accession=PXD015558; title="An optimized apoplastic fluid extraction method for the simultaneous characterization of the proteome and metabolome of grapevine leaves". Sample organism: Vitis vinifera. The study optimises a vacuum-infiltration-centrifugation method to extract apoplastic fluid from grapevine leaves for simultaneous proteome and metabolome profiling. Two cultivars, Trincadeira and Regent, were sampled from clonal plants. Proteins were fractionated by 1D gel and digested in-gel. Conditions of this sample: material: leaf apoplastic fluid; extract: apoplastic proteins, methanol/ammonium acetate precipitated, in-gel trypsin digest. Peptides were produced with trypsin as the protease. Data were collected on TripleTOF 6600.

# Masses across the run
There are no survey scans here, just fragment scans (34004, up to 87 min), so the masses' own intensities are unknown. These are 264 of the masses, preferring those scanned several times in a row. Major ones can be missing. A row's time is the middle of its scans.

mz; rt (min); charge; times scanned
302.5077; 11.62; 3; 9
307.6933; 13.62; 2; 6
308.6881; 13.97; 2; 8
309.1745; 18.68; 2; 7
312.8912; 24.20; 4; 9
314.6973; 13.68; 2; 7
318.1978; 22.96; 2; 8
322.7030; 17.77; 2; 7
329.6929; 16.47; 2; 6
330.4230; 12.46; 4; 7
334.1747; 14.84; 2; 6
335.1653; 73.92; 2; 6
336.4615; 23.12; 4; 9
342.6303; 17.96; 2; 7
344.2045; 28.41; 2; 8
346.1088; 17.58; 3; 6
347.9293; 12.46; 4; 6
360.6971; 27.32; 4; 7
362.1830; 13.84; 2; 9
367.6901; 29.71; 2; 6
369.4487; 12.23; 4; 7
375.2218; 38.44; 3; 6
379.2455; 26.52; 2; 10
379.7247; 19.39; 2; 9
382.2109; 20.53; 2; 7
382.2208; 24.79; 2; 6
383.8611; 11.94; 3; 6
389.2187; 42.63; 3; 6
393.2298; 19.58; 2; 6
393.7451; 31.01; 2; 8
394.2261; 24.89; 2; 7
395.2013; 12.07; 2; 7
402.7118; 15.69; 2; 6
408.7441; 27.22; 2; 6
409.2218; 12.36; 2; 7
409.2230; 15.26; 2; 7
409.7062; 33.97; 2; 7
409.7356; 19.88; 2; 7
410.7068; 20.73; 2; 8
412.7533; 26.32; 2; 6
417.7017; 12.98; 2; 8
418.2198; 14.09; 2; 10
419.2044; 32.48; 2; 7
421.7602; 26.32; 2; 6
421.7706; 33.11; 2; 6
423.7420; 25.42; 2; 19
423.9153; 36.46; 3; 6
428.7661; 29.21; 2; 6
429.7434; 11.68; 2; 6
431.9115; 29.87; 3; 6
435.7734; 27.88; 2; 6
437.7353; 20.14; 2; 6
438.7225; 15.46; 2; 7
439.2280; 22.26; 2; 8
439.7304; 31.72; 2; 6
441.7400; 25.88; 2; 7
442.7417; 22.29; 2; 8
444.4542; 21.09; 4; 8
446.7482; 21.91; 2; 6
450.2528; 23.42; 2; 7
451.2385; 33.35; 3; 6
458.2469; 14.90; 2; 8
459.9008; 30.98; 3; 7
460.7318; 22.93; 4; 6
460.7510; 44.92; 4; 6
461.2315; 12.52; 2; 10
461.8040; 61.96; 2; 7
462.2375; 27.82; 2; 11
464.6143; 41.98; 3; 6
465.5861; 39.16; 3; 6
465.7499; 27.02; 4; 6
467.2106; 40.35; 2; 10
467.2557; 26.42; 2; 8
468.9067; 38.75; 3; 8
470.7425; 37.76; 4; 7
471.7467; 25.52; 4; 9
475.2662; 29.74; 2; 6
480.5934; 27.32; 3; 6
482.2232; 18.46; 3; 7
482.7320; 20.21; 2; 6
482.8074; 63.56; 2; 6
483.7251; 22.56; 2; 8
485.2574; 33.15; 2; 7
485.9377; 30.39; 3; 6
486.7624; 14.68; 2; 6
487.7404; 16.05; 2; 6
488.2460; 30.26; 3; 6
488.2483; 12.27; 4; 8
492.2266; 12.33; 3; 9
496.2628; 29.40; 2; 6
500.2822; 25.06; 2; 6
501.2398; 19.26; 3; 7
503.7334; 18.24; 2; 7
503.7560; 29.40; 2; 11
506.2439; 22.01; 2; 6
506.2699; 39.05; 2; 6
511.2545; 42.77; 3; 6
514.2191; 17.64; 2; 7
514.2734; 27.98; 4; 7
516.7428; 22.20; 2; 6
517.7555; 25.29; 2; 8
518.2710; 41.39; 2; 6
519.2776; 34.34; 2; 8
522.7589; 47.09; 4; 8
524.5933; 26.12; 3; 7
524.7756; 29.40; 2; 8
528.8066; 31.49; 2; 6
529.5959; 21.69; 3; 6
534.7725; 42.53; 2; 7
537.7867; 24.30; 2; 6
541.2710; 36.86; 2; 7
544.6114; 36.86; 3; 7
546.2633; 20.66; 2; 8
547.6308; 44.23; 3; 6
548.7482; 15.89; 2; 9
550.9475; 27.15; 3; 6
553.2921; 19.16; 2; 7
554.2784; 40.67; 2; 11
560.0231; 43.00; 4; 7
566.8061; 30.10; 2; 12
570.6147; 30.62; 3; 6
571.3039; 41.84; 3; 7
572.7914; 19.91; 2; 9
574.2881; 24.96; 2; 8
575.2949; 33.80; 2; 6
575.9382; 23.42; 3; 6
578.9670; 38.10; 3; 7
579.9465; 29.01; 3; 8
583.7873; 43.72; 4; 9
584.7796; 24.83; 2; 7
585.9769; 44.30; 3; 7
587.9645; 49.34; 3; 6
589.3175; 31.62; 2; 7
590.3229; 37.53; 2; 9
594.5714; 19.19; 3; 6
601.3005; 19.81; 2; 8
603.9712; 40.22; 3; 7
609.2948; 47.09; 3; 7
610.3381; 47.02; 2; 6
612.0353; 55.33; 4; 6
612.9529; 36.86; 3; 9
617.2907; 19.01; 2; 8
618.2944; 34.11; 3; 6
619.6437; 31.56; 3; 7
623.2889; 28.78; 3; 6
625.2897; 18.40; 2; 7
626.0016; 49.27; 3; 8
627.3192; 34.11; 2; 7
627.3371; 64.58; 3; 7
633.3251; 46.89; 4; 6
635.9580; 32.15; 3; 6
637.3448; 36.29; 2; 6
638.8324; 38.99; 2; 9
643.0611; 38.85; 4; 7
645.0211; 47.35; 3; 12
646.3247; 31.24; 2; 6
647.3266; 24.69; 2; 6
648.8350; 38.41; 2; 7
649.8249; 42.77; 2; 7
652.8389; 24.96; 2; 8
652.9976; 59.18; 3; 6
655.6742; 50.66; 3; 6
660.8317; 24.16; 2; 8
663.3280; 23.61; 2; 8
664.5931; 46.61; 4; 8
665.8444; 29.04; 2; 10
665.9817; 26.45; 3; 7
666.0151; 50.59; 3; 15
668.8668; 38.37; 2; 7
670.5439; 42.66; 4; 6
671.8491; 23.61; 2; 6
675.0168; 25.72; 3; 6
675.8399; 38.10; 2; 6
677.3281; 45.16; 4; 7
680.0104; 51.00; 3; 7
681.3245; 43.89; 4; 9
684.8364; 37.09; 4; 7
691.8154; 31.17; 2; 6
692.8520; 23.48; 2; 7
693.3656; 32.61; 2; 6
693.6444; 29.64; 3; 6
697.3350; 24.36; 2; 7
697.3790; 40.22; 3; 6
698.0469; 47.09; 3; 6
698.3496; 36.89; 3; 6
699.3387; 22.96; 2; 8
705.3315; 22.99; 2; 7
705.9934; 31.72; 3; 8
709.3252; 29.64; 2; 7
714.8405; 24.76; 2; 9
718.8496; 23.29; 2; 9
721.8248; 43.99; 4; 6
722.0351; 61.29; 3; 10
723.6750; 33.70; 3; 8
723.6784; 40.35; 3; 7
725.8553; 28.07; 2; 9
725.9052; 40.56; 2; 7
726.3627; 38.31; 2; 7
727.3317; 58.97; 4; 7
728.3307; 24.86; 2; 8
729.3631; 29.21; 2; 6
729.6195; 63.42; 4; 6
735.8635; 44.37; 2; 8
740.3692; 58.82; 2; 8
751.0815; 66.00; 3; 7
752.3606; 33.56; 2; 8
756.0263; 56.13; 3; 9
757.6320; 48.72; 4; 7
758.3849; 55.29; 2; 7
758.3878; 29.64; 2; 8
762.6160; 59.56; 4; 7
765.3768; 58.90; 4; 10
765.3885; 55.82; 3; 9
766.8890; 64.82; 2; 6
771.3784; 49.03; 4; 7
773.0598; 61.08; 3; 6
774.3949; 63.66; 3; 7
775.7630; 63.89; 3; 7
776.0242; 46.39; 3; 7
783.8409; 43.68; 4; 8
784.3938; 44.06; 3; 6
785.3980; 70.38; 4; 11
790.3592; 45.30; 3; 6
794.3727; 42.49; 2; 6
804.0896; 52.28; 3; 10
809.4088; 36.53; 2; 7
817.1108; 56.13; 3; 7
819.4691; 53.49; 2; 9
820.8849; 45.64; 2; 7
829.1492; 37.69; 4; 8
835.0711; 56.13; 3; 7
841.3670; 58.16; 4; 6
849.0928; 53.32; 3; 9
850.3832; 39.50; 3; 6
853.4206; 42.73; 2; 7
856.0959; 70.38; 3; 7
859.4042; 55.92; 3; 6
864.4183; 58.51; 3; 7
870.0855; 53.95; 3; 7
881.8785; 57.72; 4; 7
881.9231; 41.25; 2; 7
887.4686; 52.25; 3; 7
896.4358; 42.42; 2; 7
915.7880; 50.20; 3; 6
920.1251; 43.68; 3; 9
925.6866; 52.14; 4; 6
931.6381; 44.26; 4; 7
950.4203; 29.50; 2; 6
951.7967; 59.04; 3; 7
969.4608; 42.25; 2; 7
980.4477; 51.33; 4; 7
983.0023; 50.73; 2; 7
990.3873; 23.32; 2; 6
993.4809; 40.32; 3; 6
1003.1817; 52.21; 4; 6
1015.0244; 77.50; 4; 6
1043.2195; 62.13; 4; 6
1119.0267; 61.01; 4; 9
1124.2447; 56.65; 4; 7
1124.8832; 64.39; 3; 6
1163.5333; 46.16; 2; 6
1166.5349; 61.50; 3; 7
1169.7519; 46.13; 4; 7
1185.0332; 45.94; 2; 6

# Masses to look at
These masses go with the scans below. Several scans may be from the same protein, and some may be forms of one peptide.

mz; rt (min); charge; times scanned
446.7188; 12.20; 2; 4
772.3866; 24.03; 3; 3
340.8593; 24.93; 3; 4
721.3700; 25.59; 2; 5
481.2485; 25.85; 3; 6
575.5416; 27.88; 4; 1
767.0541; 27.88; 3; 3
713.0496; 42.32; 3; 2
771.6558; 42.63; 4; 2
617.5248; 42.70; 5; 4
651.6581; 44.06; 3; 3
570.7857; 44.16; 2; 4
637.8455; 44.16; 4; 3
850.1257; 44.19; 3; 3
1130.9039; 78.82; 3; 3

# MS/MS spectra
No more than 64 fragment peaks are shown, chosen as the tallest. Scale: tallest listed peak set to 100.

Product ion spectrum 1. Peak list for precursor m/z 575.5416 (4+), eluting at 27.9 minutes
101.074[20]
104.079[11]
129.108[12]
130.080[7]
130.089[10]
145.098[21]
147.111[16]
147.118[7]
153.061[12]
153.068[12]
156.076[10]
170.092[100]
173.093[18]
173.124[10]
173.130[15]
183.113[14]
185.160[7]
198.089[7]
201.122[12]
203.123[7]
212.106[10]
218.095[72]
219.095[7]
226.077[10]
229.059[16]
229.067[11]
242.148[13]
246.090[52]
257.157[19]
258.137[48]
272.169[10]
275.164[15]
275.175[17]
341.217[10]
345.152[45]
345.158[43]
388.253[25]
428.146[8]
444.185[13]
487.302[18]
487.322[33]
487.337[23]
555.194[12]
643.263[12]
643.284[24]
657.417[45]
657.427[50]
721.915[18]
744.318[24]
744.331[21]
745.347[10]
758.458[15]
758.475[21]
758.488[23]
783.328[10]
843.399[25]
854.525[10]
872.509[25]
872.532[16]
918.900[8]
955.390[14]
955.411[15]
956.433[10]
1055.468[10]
Proposed sequence: NMVTAQGRDDPNQNTGIVIQK (confidence 90%)
Source protein: Pectinesterase (VIT_11s0016g00290, F6HGZ1)
Annotation: {"218.095": "a2", "246.090": "b2", "657.427": "y6", "345.158": "b3", "487.322": "y4", "388.253": "y3", "872.509": "y8", "758.475": "y7", "101.074": "imm(Q)", "257.157": "y2-H2O", "147.111": "y1", "444.185": "int. GRDD", "341.217": "int. VIQ", "219.095": "a2 isotope"}

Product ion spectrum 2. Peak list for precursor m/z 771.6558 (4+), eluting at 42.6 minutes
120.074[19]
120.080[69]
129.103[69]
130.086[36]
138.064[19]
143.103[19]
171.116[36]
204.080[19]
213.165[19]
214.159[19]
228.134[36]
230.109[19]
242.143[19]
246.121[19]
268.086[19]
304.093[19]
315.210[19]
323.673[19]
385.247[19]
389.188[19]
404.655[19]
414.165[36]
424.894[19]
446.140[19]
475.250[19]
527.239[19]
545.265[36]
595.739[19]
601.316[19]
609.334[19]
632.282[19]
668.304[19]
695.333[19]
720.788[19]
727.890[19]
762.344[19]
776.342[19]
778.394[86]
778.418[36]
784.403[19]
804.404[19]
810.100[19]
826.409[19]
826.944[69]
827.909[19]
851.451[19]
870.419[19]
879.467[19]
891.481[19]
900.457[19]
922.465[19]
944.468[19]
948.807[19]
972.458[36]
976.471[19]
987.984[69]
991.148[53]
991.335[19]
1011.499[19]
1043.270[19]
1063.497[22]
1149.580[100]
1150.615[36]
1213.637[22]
Proposed sequence: IGATSDLKPVQSSFPTYLGRPWKEYSR (confidence 90%)
Source protein: Pectinesterase (VIT_11s0016g00290, F6HGZ1)
Annotation: {"1149.580": "y19²⁺", "778.394": "y12²⁺", "120.080": "imm(F)", "826.944": "y13²⁺", "171.116": "b2", "545.265": "b6", "1213.637": "y20²⁺", "214.159": "a3", "242.143": "b3", "475.250": "int. PTYL", "527.239": "b6-H2O", "727.890": "y11²⁺", "891.481": "y14-H2O²⁺", "900.457": "y14²⁺", "944.468": "b18-H2O²⁺"}

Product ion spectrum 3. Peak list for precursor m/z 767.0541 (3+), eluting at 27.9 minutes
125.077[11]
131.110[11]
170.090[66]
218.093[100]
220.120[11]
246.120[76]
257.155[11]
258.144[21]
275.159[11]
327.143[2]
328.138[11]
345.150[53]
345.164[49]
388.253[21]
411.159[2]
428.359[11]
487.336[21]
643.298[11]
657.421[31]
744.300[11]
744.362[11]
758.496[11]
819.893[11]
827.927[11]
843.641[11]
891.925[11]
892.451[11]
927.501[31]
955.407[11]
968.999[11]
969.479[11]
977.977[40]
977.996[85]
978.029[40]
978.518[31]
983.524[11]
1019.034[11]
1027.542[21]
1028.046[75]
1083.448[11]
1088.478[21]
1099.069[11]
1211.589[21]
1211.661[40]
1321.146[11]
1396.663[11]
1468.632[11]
Same neutral mass as scan 1, in a different charge state and at about the same time. Shared peaks include scan 1's b3, y3 and y6.
Proposed sequence: NMVTAQGRDDPNQNTGIVIQK (confidence 99%)
Source protein: Pectinesterase (VIT_11s0016g00290, F6HGZ1)
Annotation: {"218.093": "a2", "977.996": "y18²⁺", "345.164": "b3", "1211.661": "y11", "657.421": "y6", "927.501": "y17²⁺", "258.144": "y2-NH3", "388.253": "y3", "487.336": "y4", "1027.542": "y19²⁺", "1088.478": "b10", "328.138": "b3-NH3", "758.496": "y7", "827.927": "y15²⁺", "891.925": "y16²⁺", "955.407": "b9-H2O", "968.999": "y18-H2O²⁺", "969.479": "y18-NH3²⁺", "983.524": "y9-NH3", "1019.034": "y19-NH3²⁺", "327.143": "b3-H2O"}

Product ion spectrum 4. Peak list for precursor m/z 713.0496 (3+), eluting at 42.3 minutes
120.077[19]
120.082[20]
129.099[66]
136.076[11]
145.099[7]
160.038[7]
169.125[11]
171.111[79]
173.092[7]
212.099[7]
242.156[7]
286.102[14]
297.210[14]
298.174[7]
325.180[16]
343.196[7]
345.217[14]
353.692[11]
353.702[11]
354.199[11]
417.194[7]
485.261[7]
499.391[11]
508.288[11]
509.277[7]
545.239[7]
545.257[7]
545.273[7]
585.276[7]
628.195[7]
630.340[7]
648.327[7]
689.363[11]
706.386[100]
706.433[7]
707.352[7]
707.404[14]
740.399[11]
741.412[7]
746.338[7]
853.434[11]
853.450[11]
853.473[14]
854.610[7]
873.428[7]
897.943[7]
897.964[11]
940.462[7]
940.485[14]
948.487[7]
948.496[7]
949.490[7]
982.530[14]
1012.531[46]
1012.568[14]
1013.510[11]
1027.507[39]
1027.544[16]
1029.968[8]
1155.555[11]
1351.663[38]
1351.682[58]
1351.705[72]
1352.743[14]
Relative to scan 2, this peptide measures about 946.47 Da lighter. Shared peaks include that scan's b2 and b6. Moved by the same mass, divided by the ion's charge: scan 2's y13²⁺ to 353.702 (y6²⁺ here), y20²⁺ to 740.399 (y13²⁺ here).
Proposed sequence: IGATSDLKPVQSSFPTYLGR (confidence 99%)
Source protein: Pectinesterase (VIT_11s0016g00290, F6HGZ1)
Annotation: {"706.386": "y6", "171.111": "b2", "1351.705": "y12", "1012.531": "y19²⁺", "1027.507": "y9", "120.082": "imm(F)", "325.180": "b4-H2O", "345.217": "y3", "940.485": "y8", "982.530": "b10", "136.076": "imm(Y)", "353.702": "y6²⁺", "508.288": "y4", "689.363": "y6-NH3", "740.399": "y13²⁺", "853.450": "y7", "897.964": "y16²⁺", "1155.555": "y10", "145.099": "int. AT-CO", "173.092": "int. AT", "242.156": "b3", "343.196": "b4", "417.194": "int. TSDL", "545.257": "b6", "707.352": "parent-NH3³⁺", "948.496": "y17²⁺"}

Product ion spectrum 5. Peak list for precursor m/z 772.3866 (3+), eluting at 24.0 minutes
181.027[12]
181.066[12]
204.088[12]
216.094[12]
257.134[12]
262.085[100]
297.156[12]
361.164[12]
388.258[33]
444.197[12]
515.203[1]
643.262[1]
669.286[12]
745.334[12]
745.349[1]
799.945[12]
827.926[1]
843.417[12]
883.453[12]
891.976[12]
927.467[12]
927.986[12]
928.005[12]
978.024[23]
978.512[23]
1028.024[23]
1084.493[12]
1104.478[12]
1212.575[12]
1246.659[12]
Compared with scan 3, this peptide measures about 16.00 Da heavier. Recurring here: that scan's y3 and y15²⁺. Moved by the same mass: that scan's b3 to 361.164, b10 to 1104.478.
Proposed sequence: NM[+15.9949]VTAQGRDDPNQNTGIVIQK (confidence 90%)
Source protein: Pectinesterase (VIT_11s0016g00290, F6HGZ1)
Annotation: {"262.085": "b2", "388.258": "y3", "978.024": "y18²⁺", "978.512": "y18²⁺ isotope", "297.156": "b3-CH4SO", "361.164": "b3", "444.197": "b4-H2O", "883.453": "y16-NH3²⁺", "891.976": "y16²⁺", "927.467": "y17²⁺", "1104.478": "b10", "643.262": "b6-H2O", "827.926": "y15²⁺"}

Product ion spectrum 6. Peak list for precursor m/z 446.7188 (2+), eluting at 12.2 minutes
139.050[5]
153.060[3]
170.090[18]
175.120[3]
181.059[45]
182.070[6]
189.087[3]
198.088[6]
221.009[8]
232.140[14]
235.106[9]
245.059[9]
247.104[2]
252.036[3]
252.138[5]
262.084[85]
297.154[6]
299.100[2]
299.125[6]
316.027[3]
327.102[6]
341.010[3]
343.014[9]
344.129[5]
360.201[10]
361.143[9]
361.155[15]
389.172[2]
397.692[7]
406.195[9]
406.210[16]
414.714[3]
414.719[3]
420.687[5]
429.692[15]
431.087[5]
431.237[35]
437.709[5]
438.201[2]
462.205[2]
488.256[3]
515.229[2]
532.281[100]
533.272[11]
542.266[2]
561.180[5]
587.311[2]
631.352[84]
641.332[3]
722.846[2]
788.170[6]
Proposed sequence: NM[+15.9949]VTAQGR (confidence 99%)
Source protein: Pectinesterase (VIT_11s0016g00290, F6HGZ1)
Annotation: {"532.281": "y5", "262.084": "b2", "631.352": "y6", "431.237": "y4", "361.155": "b3", "232.140": "y2", "360.201": "y3", "245.059": "b2-NH3", "198.088": "b2-CH4SO", "297.154": "b3-CH4SO", "344.129": "b3-NH3", "437.709": "parent-H2O²⁺", "175.120": "y1", "414.719": "parent-CH4SO²⁺", "438.201": "parent-NH3²⁺", "462.205": "b4", "515.229": "b5-H2O"}

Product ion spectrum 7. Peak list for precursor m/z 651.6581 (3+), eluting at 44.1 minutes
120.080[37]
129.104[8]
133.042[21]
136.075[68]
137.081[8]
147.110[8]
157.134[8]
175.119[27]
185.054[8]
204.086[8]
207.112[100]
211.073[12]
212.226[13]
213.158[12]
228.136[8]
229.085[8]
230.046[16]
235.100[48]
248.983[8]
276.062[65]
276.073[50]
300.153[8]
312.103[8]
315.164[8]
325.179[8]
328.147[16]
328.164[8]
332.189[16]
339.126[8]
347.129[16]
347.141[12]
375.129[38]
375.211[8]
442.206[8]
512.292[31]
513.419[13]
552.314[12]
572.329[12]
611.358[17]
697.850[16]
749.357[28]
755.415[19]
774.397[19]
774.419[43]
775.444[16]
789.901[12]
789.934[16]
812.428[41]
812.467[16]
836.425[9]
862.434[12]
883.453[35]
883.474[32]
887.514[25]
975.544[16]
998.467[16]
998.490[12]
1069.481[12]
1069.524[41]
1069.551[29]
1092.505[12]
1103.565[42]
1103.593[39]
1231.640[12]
Proposed sequence: C[+57.0215]DVLAYQDTLYVHSLR (confidence 99%)
Source protein: Pectinesterase (VIT_11s0016g00290, F6HGZ1)
Annotation: {"136.075": "imm(Y)", "276.062": "b2", "774.419": "y6", "1103.593": "y9", "375.129": "b3", "512.292": "y4", "175.119": "y1", "887.514": "y7", "133.042": "a1", "611.358": "y5", "697.850": "y11²⁺", "789.934": "y13²⁺", "347.141": "a3", "552.314": "y9²⁺", "1231.640": "y10", "137.081": "imm(Y) isotope"}

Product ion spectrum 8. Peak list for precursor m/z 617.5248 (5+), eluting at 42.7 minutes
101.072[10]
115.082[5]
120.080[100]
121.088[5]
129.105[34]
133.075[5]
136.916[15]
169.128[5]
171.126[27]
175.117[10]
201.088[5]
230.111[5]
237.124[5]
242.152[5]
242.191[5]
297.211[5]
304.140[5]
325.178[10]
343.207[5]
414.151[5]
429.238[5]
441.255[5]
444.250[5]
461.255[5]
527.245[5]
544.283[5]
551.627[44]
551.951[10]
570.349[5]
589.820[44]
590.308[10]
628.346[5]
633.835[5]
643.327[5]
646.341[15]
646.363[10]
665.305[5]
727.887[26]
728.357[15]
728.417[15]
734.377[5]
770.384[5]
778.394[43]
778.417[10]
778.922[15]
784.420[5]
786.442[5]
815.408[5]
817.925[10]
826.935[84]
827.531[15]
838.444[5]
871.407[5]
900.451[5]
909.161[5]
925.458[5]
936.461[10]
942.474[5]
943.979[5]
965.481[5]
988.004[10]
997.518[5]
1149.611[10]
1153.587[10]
The same neutral mass as scan 2, in a different charge state and at about the same time. Recurring here: scan 2's y11²⁺, y12²⁺, y13²⁺ and y14²⁺.
Proposed sequence: IGATSDLKPVQSSFPTYLGRPWKEYSR (confidence 99%)
Source protein: Pectinesterase (VIT_11s0016g00290, F6HGZ1)
Annotation: {"120.080": "imm(F)", "826.935": "y13²⁺", "551.627": "y13³⁺", "589.820": "y9²⁺", "778.394": "y12²⁺", "727.887": "y11²⁺", "646.341": "y10²⁺", "101.072": "imm(Q)", "175.117": "y1", "325.178": "b4-H2O", "590.308": "b12-H2O²⁺", "817.925": "y13-H2O²⁺", "1149.611": "y19²⁺", "230.111": "int. GAT", "242.152": "b3", "242.191": "int. LK", "343.207": "b4", "444.250": "int. SDLK", "527.245": "b6-H2O", "633.835": "b13-H2O²⁺", "665.305": "y5-NH3", "734.377": "y18³⁺", "786.442": "b8", "815.408": "b16²⁺", "900.451": "y14²⁺", "943.979": "y15²⁺", "965.481": "y7"}

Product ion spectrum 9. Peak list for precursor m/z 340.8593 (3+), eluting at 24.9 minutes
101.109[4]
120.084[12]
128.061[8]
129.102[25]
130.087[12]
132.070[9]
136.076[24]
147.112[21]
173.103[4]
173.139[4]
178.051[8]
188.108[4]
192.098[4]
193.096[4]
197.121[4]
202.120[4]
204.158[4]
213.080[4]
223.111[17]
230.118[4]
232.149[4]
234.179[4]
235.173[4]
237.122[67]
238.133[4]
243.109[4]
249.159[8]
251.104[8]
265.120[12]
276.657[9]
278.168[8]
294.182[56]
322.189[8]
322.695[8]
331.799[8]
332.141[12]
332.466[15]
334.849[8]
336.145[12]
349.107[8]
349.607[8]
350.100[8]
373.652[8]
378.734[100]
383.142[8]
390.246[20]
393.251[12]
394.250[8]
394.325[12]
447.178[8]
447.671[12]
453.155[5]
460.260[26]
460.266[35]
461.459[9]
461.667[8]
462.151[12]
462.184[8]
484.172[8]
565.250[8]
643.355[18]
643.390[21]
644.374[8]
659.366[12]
Proposed sequence: TYLGRPWK (confidence 98%)
Source protein: Pectinesterase (VIT_11s0016g00290, F6HGZ1)
Annotation: {"378.734": "y6²⁺", "237.122": "a2", "460.260": "y7²⁺", "129.102": "y1-H2O", "136.076": "imm(Y)", "147.112": "y1", "643.355": "y5", "130.087": "y1-NH3", "265.120": "b2", "322.189": "y5²⁺", "334.849": "parent-H2O³⁺", "101.109": "imm(K)"}

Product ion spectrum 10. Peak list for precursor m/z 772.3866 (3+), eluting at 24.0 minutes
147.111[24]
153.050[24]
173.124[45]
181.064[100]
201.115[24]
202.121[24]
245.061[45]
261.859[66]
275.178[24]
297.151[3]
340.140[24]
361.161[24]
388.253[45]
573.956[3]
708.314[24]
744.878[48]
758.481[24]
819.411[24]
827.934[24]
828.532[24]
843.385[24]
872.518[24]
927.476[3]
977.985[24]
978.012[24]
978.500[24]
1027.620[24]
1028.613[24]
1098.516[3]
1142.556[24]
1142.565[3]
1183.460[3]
The same precursor as scan 5 and at about the same time. Shared peaks include scan 5's b3, y3, y15²⁺, y17²⁺ and y18²⁺.
Proposed sequence: NM[+15.9949]VTAQGRDDPNQNTGIVIQK (confidence 90%)
Source protein: Pectinesterase (VIT_11s0016g00290, F6HGZ1)
Annotation: {"245.061": "b2-NH3", "388.253": "y3", "147.111": "y1", "275.178": "y2", "361.161": "b3", "758.481": "y7", "819.411": "y15-NH3²⁺", "827.934": "y15²⁺", "872.518": "y8", "978.012": "y18²⁺", "978.500": "y18²⁺ isotope", "927.476": "y17²⁺"}

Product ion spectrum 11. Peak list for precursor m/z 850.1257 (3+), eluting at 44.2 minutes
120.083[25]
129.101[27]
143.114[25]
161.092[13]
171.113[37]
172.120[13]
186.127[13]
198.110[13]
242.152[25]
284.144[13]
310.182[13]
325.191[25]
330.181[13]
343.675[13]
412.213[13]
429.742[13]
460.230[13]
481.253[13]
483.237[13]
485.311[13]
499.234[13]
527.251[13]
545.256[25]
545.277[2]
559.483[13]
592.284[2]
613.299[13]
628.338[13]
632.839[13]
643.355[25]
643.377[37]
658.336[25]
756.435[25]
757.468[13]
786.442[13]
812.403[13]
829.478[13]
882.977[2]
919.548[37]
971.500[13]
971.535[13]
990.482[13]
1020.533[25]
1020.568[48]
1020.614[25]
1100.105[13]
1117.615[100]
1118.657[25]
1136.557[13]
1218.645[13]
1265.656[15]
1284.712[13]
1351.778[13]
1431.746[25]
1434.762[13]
Against scan 4, the neutral mass is about 411.23 Da heavier. Shared peaks include that scan's b2, b3 and b6. Moved by the same mass: that scan's y3 to 756.435 (y6 here), y6 to 1117.615 (y9 here).
Proposed sequence: IGATSDLKPVQSSFPTYLGRPWK (confidence 99%)
Source protein: Pectinesterase (VIT_11s0016g00290, F6HGZ1)
Annotation: {"1117.615": "y9", "1020.568": "y8", "171.113": "b2", "643.377": "y5", "919.548": "y7", "129.101": "y1-H2O", "120.083": "imm(F)", "143.114": "a2", "242.152": "b3", "325.191": "b4-H2O", "545.256": "b6", "658.336": "b7", "756.435": "y6", "1431.746": "b14", "284.144": "int. PW", "412.213": "b5-H2O", "527.251": "b6-H2O", "632.839": "y10²⁺", "786.442": "b8", "1100.105": "b21-NH3²⁺", "1284.712": "b13"}

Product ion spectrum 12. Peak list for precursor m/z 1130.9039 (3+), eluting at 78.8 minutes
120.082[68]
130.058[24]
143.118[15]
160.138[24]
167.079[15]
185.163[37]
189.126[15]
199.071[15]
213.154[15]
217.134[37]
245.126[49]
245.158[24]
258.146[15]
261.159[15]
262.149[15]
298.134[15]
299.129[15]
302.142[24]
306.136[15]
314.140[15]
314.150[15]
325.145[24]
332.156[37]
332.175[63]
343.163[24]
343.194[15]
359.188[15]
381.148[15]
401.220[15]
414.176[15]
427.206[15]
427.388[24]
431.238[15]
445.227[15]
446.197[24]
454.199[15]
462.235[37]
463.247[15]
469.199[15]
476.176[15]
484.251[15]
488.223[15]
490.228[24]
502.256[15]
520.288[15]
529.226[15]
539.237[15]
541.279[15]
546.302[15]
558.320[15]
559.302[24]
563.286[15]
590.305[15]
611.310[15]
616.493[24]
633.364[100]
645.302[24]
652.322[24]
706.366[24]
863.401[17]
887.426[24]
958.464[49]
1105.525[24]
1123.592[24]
Proposed sequence: VITSASEAQAFTAGSFIGGSSWLPSTGFPFSLGL (confidence 60%)
Source protein: Pectinesterase (VIT_11s0016g00290, F6HGZ1), if the peptide is right
Annotation: {"633.364": "y6", "120.082": "imm(F)", "958.464": "b10", "185.163": "a2", "332.156": "int. PFS", "302.142": "int. GFP", "559.302": "b6", "887.426": "b9", "1105.525": "b11", "189.126": "y2", "213.154": "b2", "306.136": "int. TGF", "314.140": "int. PFS-H2O", "401.220": "b4", "484.251": "int. SWLP", "502.256": "int. PFSLG", "541.279": "b6-H2O"}

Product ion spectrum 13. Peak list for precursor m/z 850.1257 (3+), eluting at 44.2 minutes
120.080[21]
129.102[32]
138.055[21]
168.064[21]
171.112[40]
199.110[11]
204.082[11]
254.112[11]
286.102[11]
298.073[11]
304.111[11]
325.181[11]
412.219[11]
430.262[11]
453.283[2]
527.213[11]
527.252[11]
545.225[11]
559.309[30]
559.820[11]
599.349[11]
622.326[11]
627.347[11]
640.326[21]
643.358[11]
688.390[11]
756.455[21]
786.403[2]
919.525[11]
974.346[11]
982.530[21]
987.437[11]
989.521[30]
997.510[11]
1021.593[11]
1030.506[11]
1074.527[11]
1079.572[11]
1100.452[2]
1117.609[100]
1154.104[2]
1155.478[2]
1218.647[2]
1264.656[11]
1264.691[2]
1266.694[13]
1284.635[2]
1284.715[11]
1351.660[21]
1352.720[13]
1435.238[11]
The same precursor as scan 11 and at about the same time. Recurring here: that scan's b2, b13 and y9.
Proposed sequence: IGATSDLKPVQSSFPTYLGRPWK (confidence 90%)
Source protein: Pectinesterase (VIT_11s0016g00290, F6HGZ1)
Annotation: {"1117.609": "y9", "171.112": "b2", "129.102": "y1-H2O", "559.309": "y9²⁺", "120.080": "imm(F)", "640.326": "b7-H2O", "756.455": "y6", "982.530": "b10", "1266.694": "b13-H2O", "199.110": "int. PT", "286.102": "int. TSD-H2O", "304.111": "int. TSD", "325.181": "b4-H2O", "412.219": "b5-H2O", "527.252": "b6-H2O", "559.820": "y9²⁺ isotope", "599.349": "b12²⁺", "643.358": "y5", "919.525": "y7", "1284.715": "b13", "453.283": "int. KPVQ", "1154.104": "y20²⁺", "1264.691": "y10"}

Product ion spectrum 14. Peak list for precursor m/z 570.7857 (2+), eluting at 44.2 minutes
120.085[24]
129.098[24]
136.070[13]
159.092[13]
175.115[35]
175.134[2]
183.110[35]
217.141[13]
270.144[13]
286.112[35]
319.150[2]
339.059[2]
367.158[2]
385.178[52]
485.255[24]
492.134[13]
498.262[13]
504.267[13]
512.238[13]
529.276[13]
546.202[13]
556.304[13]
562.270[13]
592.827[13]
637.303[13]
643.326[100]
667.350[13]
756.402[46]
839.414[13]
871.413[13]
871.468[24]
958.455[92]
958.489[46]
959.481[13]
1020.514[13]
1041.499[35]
Proposed sequence: [+26.0157]-VGSDLSAFYR (confidence 80%)
Source protein: Pectinesterase (VIT_11s0016g00290, F6HGZ1), if the peptide is right
Annotation: {"643.326": "y5", "958.455": "y8", "385.178": "b4", "756.402": "y6", "175.115": "y1", "183.110": "b2", "485.255": "y3", "270.144": "b3", "498.262": "b5", "556.304": "y4", "562.270": "parent-NH3²⁺", "871.413": "y7", "367.158": "b4-H2O"}

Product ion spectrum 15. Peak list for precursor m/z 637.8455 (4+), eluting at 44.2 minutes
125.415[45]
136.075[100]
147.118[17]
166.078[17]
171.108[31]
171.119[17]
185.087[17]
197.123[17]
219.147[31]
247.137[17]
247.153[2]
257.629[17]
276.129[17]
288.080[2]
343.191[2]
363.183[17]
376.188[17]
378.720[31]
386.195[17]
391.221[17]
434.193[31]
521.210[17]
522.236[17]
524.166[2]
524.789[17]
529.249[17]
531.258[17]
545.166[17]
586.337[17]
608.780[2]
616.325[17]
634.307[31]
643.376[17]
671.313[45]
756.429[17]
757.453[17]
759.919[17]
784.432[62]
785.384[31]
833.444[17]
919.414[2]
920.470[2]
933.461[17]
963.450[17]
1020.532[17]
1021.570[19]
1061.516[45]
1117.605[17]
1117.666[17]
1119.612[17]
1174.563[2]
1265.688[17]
Same neutral mass as scan 11, at another charge and at about the same time. Recurring here: scan 11's b2, y5, y6 and y9.
Proposed sequence: IGATSDLKPVQSSFPTYLGRPWK (confidence 90%)
Source protein: Pectinesterase (VIT_11s0016g00290, F6HGZ1)
Annotation: {"136.075": "imm(Y)", "171.108": "b2", "378.720": "y6²⁺", "634.307": "b13-NH3²⁺", "147.118": "y1", "586.337": "y4", "643.376": "y5", "756.429": "y6", "833.444": "y14²⁺", "1020.532": "y8", "1117.605": "y9", "343.191": "b4"}

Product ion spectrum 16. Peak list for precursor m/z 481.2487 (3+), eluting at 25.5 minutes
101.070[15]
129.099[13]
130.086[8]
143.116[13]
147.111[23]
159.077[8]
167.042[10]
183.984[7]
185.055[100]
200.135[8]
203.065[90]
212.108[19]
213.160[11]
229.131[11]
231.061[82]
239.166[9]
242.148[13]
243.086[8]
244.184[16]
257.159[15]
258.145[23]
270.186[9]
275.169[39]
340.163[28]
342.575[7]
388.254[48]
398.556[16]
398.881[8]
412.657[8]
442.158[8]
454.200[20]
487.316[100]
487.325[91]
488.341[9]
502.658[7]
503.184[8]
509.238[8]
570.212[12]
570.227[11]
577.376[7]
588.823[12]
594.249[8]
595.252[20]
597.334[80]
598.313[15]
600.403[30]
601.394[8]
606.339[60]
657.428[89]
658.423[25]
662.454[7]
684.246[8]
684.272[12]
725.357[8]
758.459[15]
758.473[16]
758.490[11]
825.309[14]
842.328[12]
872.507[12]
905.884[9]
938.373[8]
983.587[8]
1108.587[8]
Compared with scan 1, this peptide measures about 857.41 Da lighter. Recurring here: scan 1's y1, y3, y4, y6, y7 and y8.
Proposed sequence: DDPNQNTGIVIQK (confidence 99%)
Source protein: Pectinesterase (VIT_11s0016g00290, F6HGZ1)
Annotation: {"487.325": "y4", "203.065": "a2", "657.428": "y6", "231.061": "b2", "597.334": "y11-H2O²⁺", "606.339": "y11²⁺", "388.254": "y3", "275.169": "y2", "600.403": "y5", "340.163": "int. PNQ", "658.423": "y6 isotope", "258.145": "y2-NH3", "147.111": "y1", "454.200": "int. PNQN", "758.473": "y7", "257.159": "y2-H2O", "101.070": "imm(Q)", "825.309": "b8-NH3", "129.099": "y1-H2O", "242.148": "int. IQ", "570.212": "b5", "842.328": "b8", "872.507": "y8", "213.160": "int. IV", "130.086": "y1-NH3", "159.077": "int. TG", "442.158": "b4", "684.246": "b6", "938.373": "b9-NH3"}

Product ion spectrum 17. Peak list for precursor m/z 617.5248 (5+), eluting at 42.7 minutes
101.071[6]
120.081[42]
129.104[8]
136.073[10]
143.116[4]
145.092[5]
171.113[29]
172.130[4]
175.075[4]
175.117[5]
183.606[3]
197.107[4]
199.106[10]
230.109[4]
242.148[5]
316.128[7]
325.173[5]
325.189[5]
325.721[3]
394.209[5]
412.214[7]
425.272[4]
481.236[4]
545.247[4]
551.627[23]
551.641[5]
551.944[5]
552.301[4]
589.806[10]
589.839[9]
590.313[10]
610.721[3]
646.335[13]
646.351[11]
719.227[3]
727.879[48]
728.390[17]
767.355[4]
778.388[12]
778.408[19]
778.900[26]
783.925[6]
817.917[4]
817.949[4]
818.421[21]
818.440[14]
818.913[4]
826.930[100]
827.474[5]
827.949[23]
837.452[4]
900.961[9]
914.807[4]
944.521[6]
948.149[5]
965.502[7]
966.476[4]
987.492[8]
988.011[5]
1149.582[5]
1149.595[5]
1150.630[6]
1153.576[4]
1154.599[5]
The same precursor as scan 8 and at about the same time. The peaks in common include scan 8's b3, y1, y7, y10²⁺, y11²⁺, y12²⁺, y13²⁺ and y13³⁺.
Proposed sequence: IGATSDLKPVQSSFPTYLGRPWKEYSR (confidence 90%)
Source protein: Pectinesterase (VIT_11s0016g00290, F6HGZ1)
Annotation: {"826.930": "y13²⁺", "727.879": "y11²⁺", "120.081": "imm(F)", "171.113": "b2", "778.900": "y12²⁺ isotope", "551.627": "y13³⁺", "818.421": "y13-NH3²⁺", "778.408": "y12²⁺", "728.390": "y11²⁺ isotope", "646.351": "y10²⁺", "590.313": "b12-H2O²⁺", "136.073": "imm(Y)", "199.106": "int. PT", "589.806": "y9²⁺", "987.492": "y16²⁺", "965.502": "y7", "412.214": "b5-H2O", "101.071": "imm(Q)", "944.521": "b18-H2O²⁺", "175.117": "y1", "242.148": "b3", "325.189": "b4-H2O", "948.149": "y24³⁺", "1149.582": "y19²⁺", "143.116": "a2", "175.075": "int. SS", "230.109": "int. GAT", "545.247": "b6", "552.301": "y8-H2O²⁺", "817.917": "y13-H2O²⁺", "818.913": "y13-NH3²⁺ isotope"}

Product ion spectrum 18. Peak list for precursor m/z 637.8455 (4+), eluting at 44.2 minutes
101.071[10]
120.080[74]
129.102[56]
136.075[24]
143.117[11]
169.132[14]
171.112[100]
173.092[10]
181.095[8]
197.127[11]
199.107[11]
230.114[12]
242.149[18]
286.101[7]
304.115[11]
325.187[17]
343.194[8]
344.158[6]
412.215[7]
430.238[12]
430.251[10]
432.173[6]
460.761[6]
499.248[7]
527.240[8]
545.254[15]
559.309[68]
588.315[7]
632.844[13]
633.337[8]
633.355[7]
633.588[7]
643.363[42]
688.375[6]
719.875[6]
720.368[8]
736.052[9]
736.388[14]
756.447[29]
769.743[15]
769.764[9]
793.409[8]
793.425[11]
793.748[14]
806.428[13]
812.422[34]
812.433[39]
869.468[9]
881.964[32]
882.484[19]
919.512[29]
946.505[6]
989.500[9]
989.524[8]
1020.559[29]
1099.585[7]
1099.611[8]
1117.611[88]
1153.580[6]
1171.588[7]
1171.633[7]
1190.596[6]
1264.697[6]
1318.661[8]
The same precursor as scan 15 and at about the same time. The peaks in common include that scan's b2, b4, y5 and y9.
Proposed sequence: IGATSDLKPVQSSFPTYLGRPWK (confidence 99%)
Source protein: Pectinesterase (VIT_11s0016g00290, F6HGZ1)
Annotation: {"171.112": "b2", "1117.611": "y9", "120.080": "imm(F)", "559.309": "y9²⁺", "129.102": "y1-H2O", "643.363": "y5", "812.433": "y22³⁺", "881.964": "y15²⁺", "919.512": "y7", "1020.559": "y8", "756.447": "y6", "136.075": "imm(Y)", "242.149": "b3", "325.187": "b4-H2O", "545.254": "b6", "769.743": "y20³⁺", "169.132": "int. PV-CO", "793.748": "y21³⁺ isotope", "736.388": "y19³⁺ isotope", "632.844": "y10²⁺", "806.428": "b16-H2O²⁺", "230.114": "int. GAT", "793.425": "y21³⁺", "143.117": "a2", "197.127": "int. PV", "304.115": "int. TSD", "199.107": "int. PT", "173.092": "int. AT", "430.251": "y3", "101.071": "imm(Q)", "736.052": "y19³⁺", "181.095": "int. PT-H2O", "633.337": "parent-H2O⁴⁺", "343.194": "b4", "1099.611": "y9-H2O", "720.368": "y12²⁺ isotope", "527.240": "b6-H2O", "1099.585": "b21-H2O²⁺", "633.355": "y10²⁺ isotope", "499.248": "int. PVQSS", "412.215": "b5-H2O", "286.101": "int. TSD-H2O", "633.588": "parent-NH3⁴⁺", "588.315": "y15³⁺", "1264.697": "y10", "719.875": "y12²⁺", "688.375": "int. PTYLGR"}

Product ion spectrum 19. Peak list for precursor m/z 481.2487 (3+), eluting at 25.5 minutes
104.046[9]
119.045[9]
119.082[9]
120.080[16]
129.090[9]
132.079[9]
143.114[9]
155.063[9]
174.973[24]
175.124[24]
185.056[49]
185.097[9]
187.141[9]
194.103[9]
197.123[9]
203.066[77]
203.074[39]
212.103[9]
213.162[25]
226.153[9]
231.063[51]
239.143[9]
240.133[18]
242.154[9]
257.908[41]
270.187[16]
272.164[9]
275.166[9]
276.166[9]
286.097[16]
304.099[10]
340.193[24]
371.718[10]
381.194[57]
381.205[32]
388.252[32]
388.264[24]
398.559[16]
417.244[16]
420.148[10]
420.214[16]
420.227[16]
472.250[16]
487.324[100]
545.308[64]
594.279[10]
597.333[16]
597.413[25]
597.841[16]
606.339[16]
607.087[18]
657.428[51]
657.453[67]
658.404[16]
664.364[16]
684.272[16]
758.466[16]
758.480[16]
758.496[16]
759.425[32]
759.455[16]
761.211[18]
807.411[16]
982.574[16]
Same precursor as scan 16 and at about the same time. The peaks in common include that scan's b2, y2, y3, y4, y6, y7 and y11²⁺.
Proposed sequence: DDPNQNTGIVIQK (confidence 99%)
Source protein: Pectinesterase (VIT_11s0016g00290, F6HGZ1)
Annotation: {"487.324": "y4", "203.066": "a2", "231.063": "b2", "657.428": "y6", "388.252": "y3", "597.333": "y11-H2O²⁺", "597.841": "y11-NH3²⁺", "606.339": "y11²⁺", "684.272": "b6", "758.480": "y7", "982.574": "y9-H2O", "272.164": "int. TGI", "275.166": "y2"}

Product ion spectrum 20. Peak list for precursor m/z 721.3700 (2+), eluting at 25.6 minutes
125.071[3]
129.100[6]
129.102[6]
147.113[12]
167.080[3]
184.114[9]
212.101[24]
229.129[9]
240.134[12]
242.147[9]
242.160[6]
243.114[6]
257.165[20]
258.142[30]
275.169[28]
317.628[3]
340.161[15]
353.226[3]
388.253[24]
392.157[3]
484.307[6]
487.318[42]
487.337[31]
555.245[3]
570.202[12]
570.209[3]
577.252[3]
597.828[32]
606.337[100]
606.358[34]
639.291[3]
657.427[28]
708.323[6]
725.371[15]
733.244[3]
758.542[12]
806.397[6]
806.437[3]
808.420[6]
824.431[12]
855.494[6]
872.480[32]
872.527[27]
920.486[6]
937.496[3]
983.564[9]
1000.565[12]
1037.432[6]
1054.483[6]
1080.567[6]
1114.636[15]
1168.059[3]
Same neutral mass as scan 16, at another charge and at about the same time. Recurring here: scan 16's b5, y1, y2, y3, y4, y6, y8 and y11²⁺.
Proposed sequence: DDPNQNTGIVIQK (confidence 99%)
Source protein: Pectinesterase (VIT_11s0016g00290, F6HGZ1)
Annotation: {"606.337": "y11²⁺", "487.318": "y4", "597.828": "y11-NH3²⁺", "258.142": "y2-NH3", "275.169": "y2", "657.427": "y6", "872.527": "y8", "212.101": "int. PN", "388.253": "y3", "1114.636": "y10", "340.161": "int. PNQ", "147.113": "y1", "1000.565": "y9", "242.147": "int. IQ", "983.564": "y9-NH3", "129.102": "y1-H2O", "855.494": "y8-NH3", "1037.432": "b10-NH3", "1054.483": "b10", "555.245": "int. PNQNT", "570.209": "b5"}

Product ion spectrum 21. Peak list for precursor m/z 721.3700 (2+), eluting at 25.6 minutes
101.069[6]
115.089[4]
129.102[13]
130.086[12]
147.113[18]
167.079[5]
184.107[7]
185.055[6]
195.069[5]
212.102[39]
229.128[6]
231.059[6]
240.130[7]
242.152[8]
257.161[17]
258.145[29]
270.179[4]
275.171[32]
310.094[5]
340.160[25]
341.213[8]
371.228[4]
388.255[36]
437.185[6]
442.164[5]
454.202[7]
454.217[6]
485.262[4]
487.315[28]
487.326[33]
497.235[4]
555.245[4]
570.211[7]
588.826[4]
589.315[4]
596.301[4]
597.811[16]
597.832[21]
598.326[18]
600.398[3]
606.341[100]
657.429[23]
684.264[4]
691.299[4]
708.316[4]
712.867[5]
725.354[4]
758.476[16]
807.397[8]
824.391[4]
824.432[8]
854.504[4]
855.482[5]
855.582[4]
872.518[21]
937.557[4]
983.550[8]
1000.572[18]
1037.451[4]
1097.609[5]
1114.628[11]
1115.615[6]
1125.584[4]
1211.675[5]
The same precursor as scan 20 and at about the same time. Shared peaks include scan 20's y2, y3, y4, y6, y8, y9, y10 and y11²⁺.
Proposed sequence: DDPNQNTGIVIQK (confidence 99%)
Source protein: Pectinesterase (VIT_11s0016g00290, F6HGZ1)
Annotation: {"606.341": "y11²⁺", "212.102": "int. PN", "388.255": "y3", "487.326": "y4", "275.171": "y2", "258.145": "y2-NH3", "340.160": "int. PNQ", "657.429": "y6", "597.832": "y11-NH3²⁺", "872.518": "y8", "598.326": "y11-NH3²⁺ isotope", "147.113": "y1", "1000.572": "y9", "257.161": "y2-H2O", "758.476": "y7", "129.102": "y1-H2O", "130.086": "y1-NH3", "1114.628": "y10", "242.152": "int. IQ", "983.550": "y9-NH3", "341.213": "int. VIQ", "570.211": "b5", "184.107": "int. PN-CO", "454.202": "int. PNQN", "231.059": "b2", "101.069": "imm(Q)", "1115.615": "y10 isotope", "1097.609": "y10-NH3", "855.482": "y8-NH3", "1211.675": "y11", "442.164": "b4", "712.867": "parent-NH3²⁺", "1037.451": "b10-NH3", "371.228": "y3-NH3", "555.245": "int. PNQNT", "684.264": "b6", "854.504": "y8-H2O", "270.179": "int. GIV", "600.398": "y5"}

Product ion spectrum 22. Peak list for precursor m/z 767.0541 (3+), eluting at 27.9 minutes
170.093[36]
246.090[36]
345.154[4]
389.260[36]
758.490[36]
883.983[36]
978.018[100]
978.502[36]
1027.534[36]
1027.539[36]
The same precursor as scan 3 and at about the same time. Recurring here: that scan's b3, y7, y18²⁺ and y19²⁺.
Proposed sequence: NMVTAQGRDDPNQNTGIVIQK (confidence 60%)
Source protein: Pectinesterase (VIT_11s0016g00290, F6HGZ1), if the peptide is right
Annotation: {"978.018": "y18²⁺", "246.090": "b2", "758.490": "y7", "1027.534": "y19²⁺", "345.154": "b3"}

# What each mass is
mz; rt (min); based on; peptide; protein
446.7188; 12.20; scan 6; NM[+15.9949]VTAQGR; Pectinesterase (F6HGZ1)
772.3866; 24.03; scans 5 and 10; NM[+15.9949]VTAQGRDDPNQNTGIVIQK; Pectinesterase (F6HGZ1)
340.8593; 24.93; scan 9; TYLGRPWK; Pectinesterase (F6HGZ1)
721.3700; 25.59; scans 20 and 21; DDPNQNTGIVIQK; Pectinesterase (F6HGZ1)
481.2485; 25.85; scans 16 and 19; DDPNQNTGIVIQK; Pectinesterase (F6HGZ1)
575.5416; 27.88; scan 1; NMVTAQGRDDPNQNTGIVIQK; Pectinesterase (F6HGZ1)
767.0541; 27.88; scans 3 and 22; NMVTAQGRDDPNQNTGIVIQK; Pectinesterase (F6HGZ1)
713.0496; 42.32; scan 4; IGATSDLKPVQSSFPTYLGR; Pectinesterase (F6HGZ1)
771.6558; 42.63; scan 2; IGATSDLKPVQSSFPTYLGRPWKEYSR; Pectinesterase (F6HGZ1)
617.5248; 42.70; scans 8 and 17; IGATSDLKPVQSSFPTYLGRPWKEYSR; Pectinesterase (F6HGZ1)
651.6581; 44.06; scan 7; C[+57.0215]DVLAYQDTLYVHSLR; Pectinesterase (F6HGZ1)
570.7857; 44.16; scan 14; [+26.0157]-VGSDLSAFYR (uncertain); Pectinesterase (F6HGZ1), if the peptide is right
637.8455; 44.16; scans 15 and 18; IGATSDLKPVQSSFPTYLGRPWK; Pectinesterase (F6HGZ1)
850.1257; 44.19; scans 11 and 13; IGATSDLKPVQSSFPTYLGRPWK; Pectinesterase (F6HGZ1)
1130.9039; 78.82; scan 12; VITSASEAQAFTAGSFIGGSSWLPSTGFPFSLGL (uncertain); Pectinesterase (F6HGZ1), if the peptide is right

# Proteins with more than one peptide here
- Scans 1, 2, 3, 4, 5, 6, 7, 8, 9, 10, 11, 13, 15, 16, 17, 18, 19, 20 and 21: 8 peptides of Pectinesterase (VIT_11s0016g00290, F6HGZ1). These scans cover residues 388-403, 442-462 and 465-491 of its 578 residues. Scans 12, 14 and 22 may belong here too.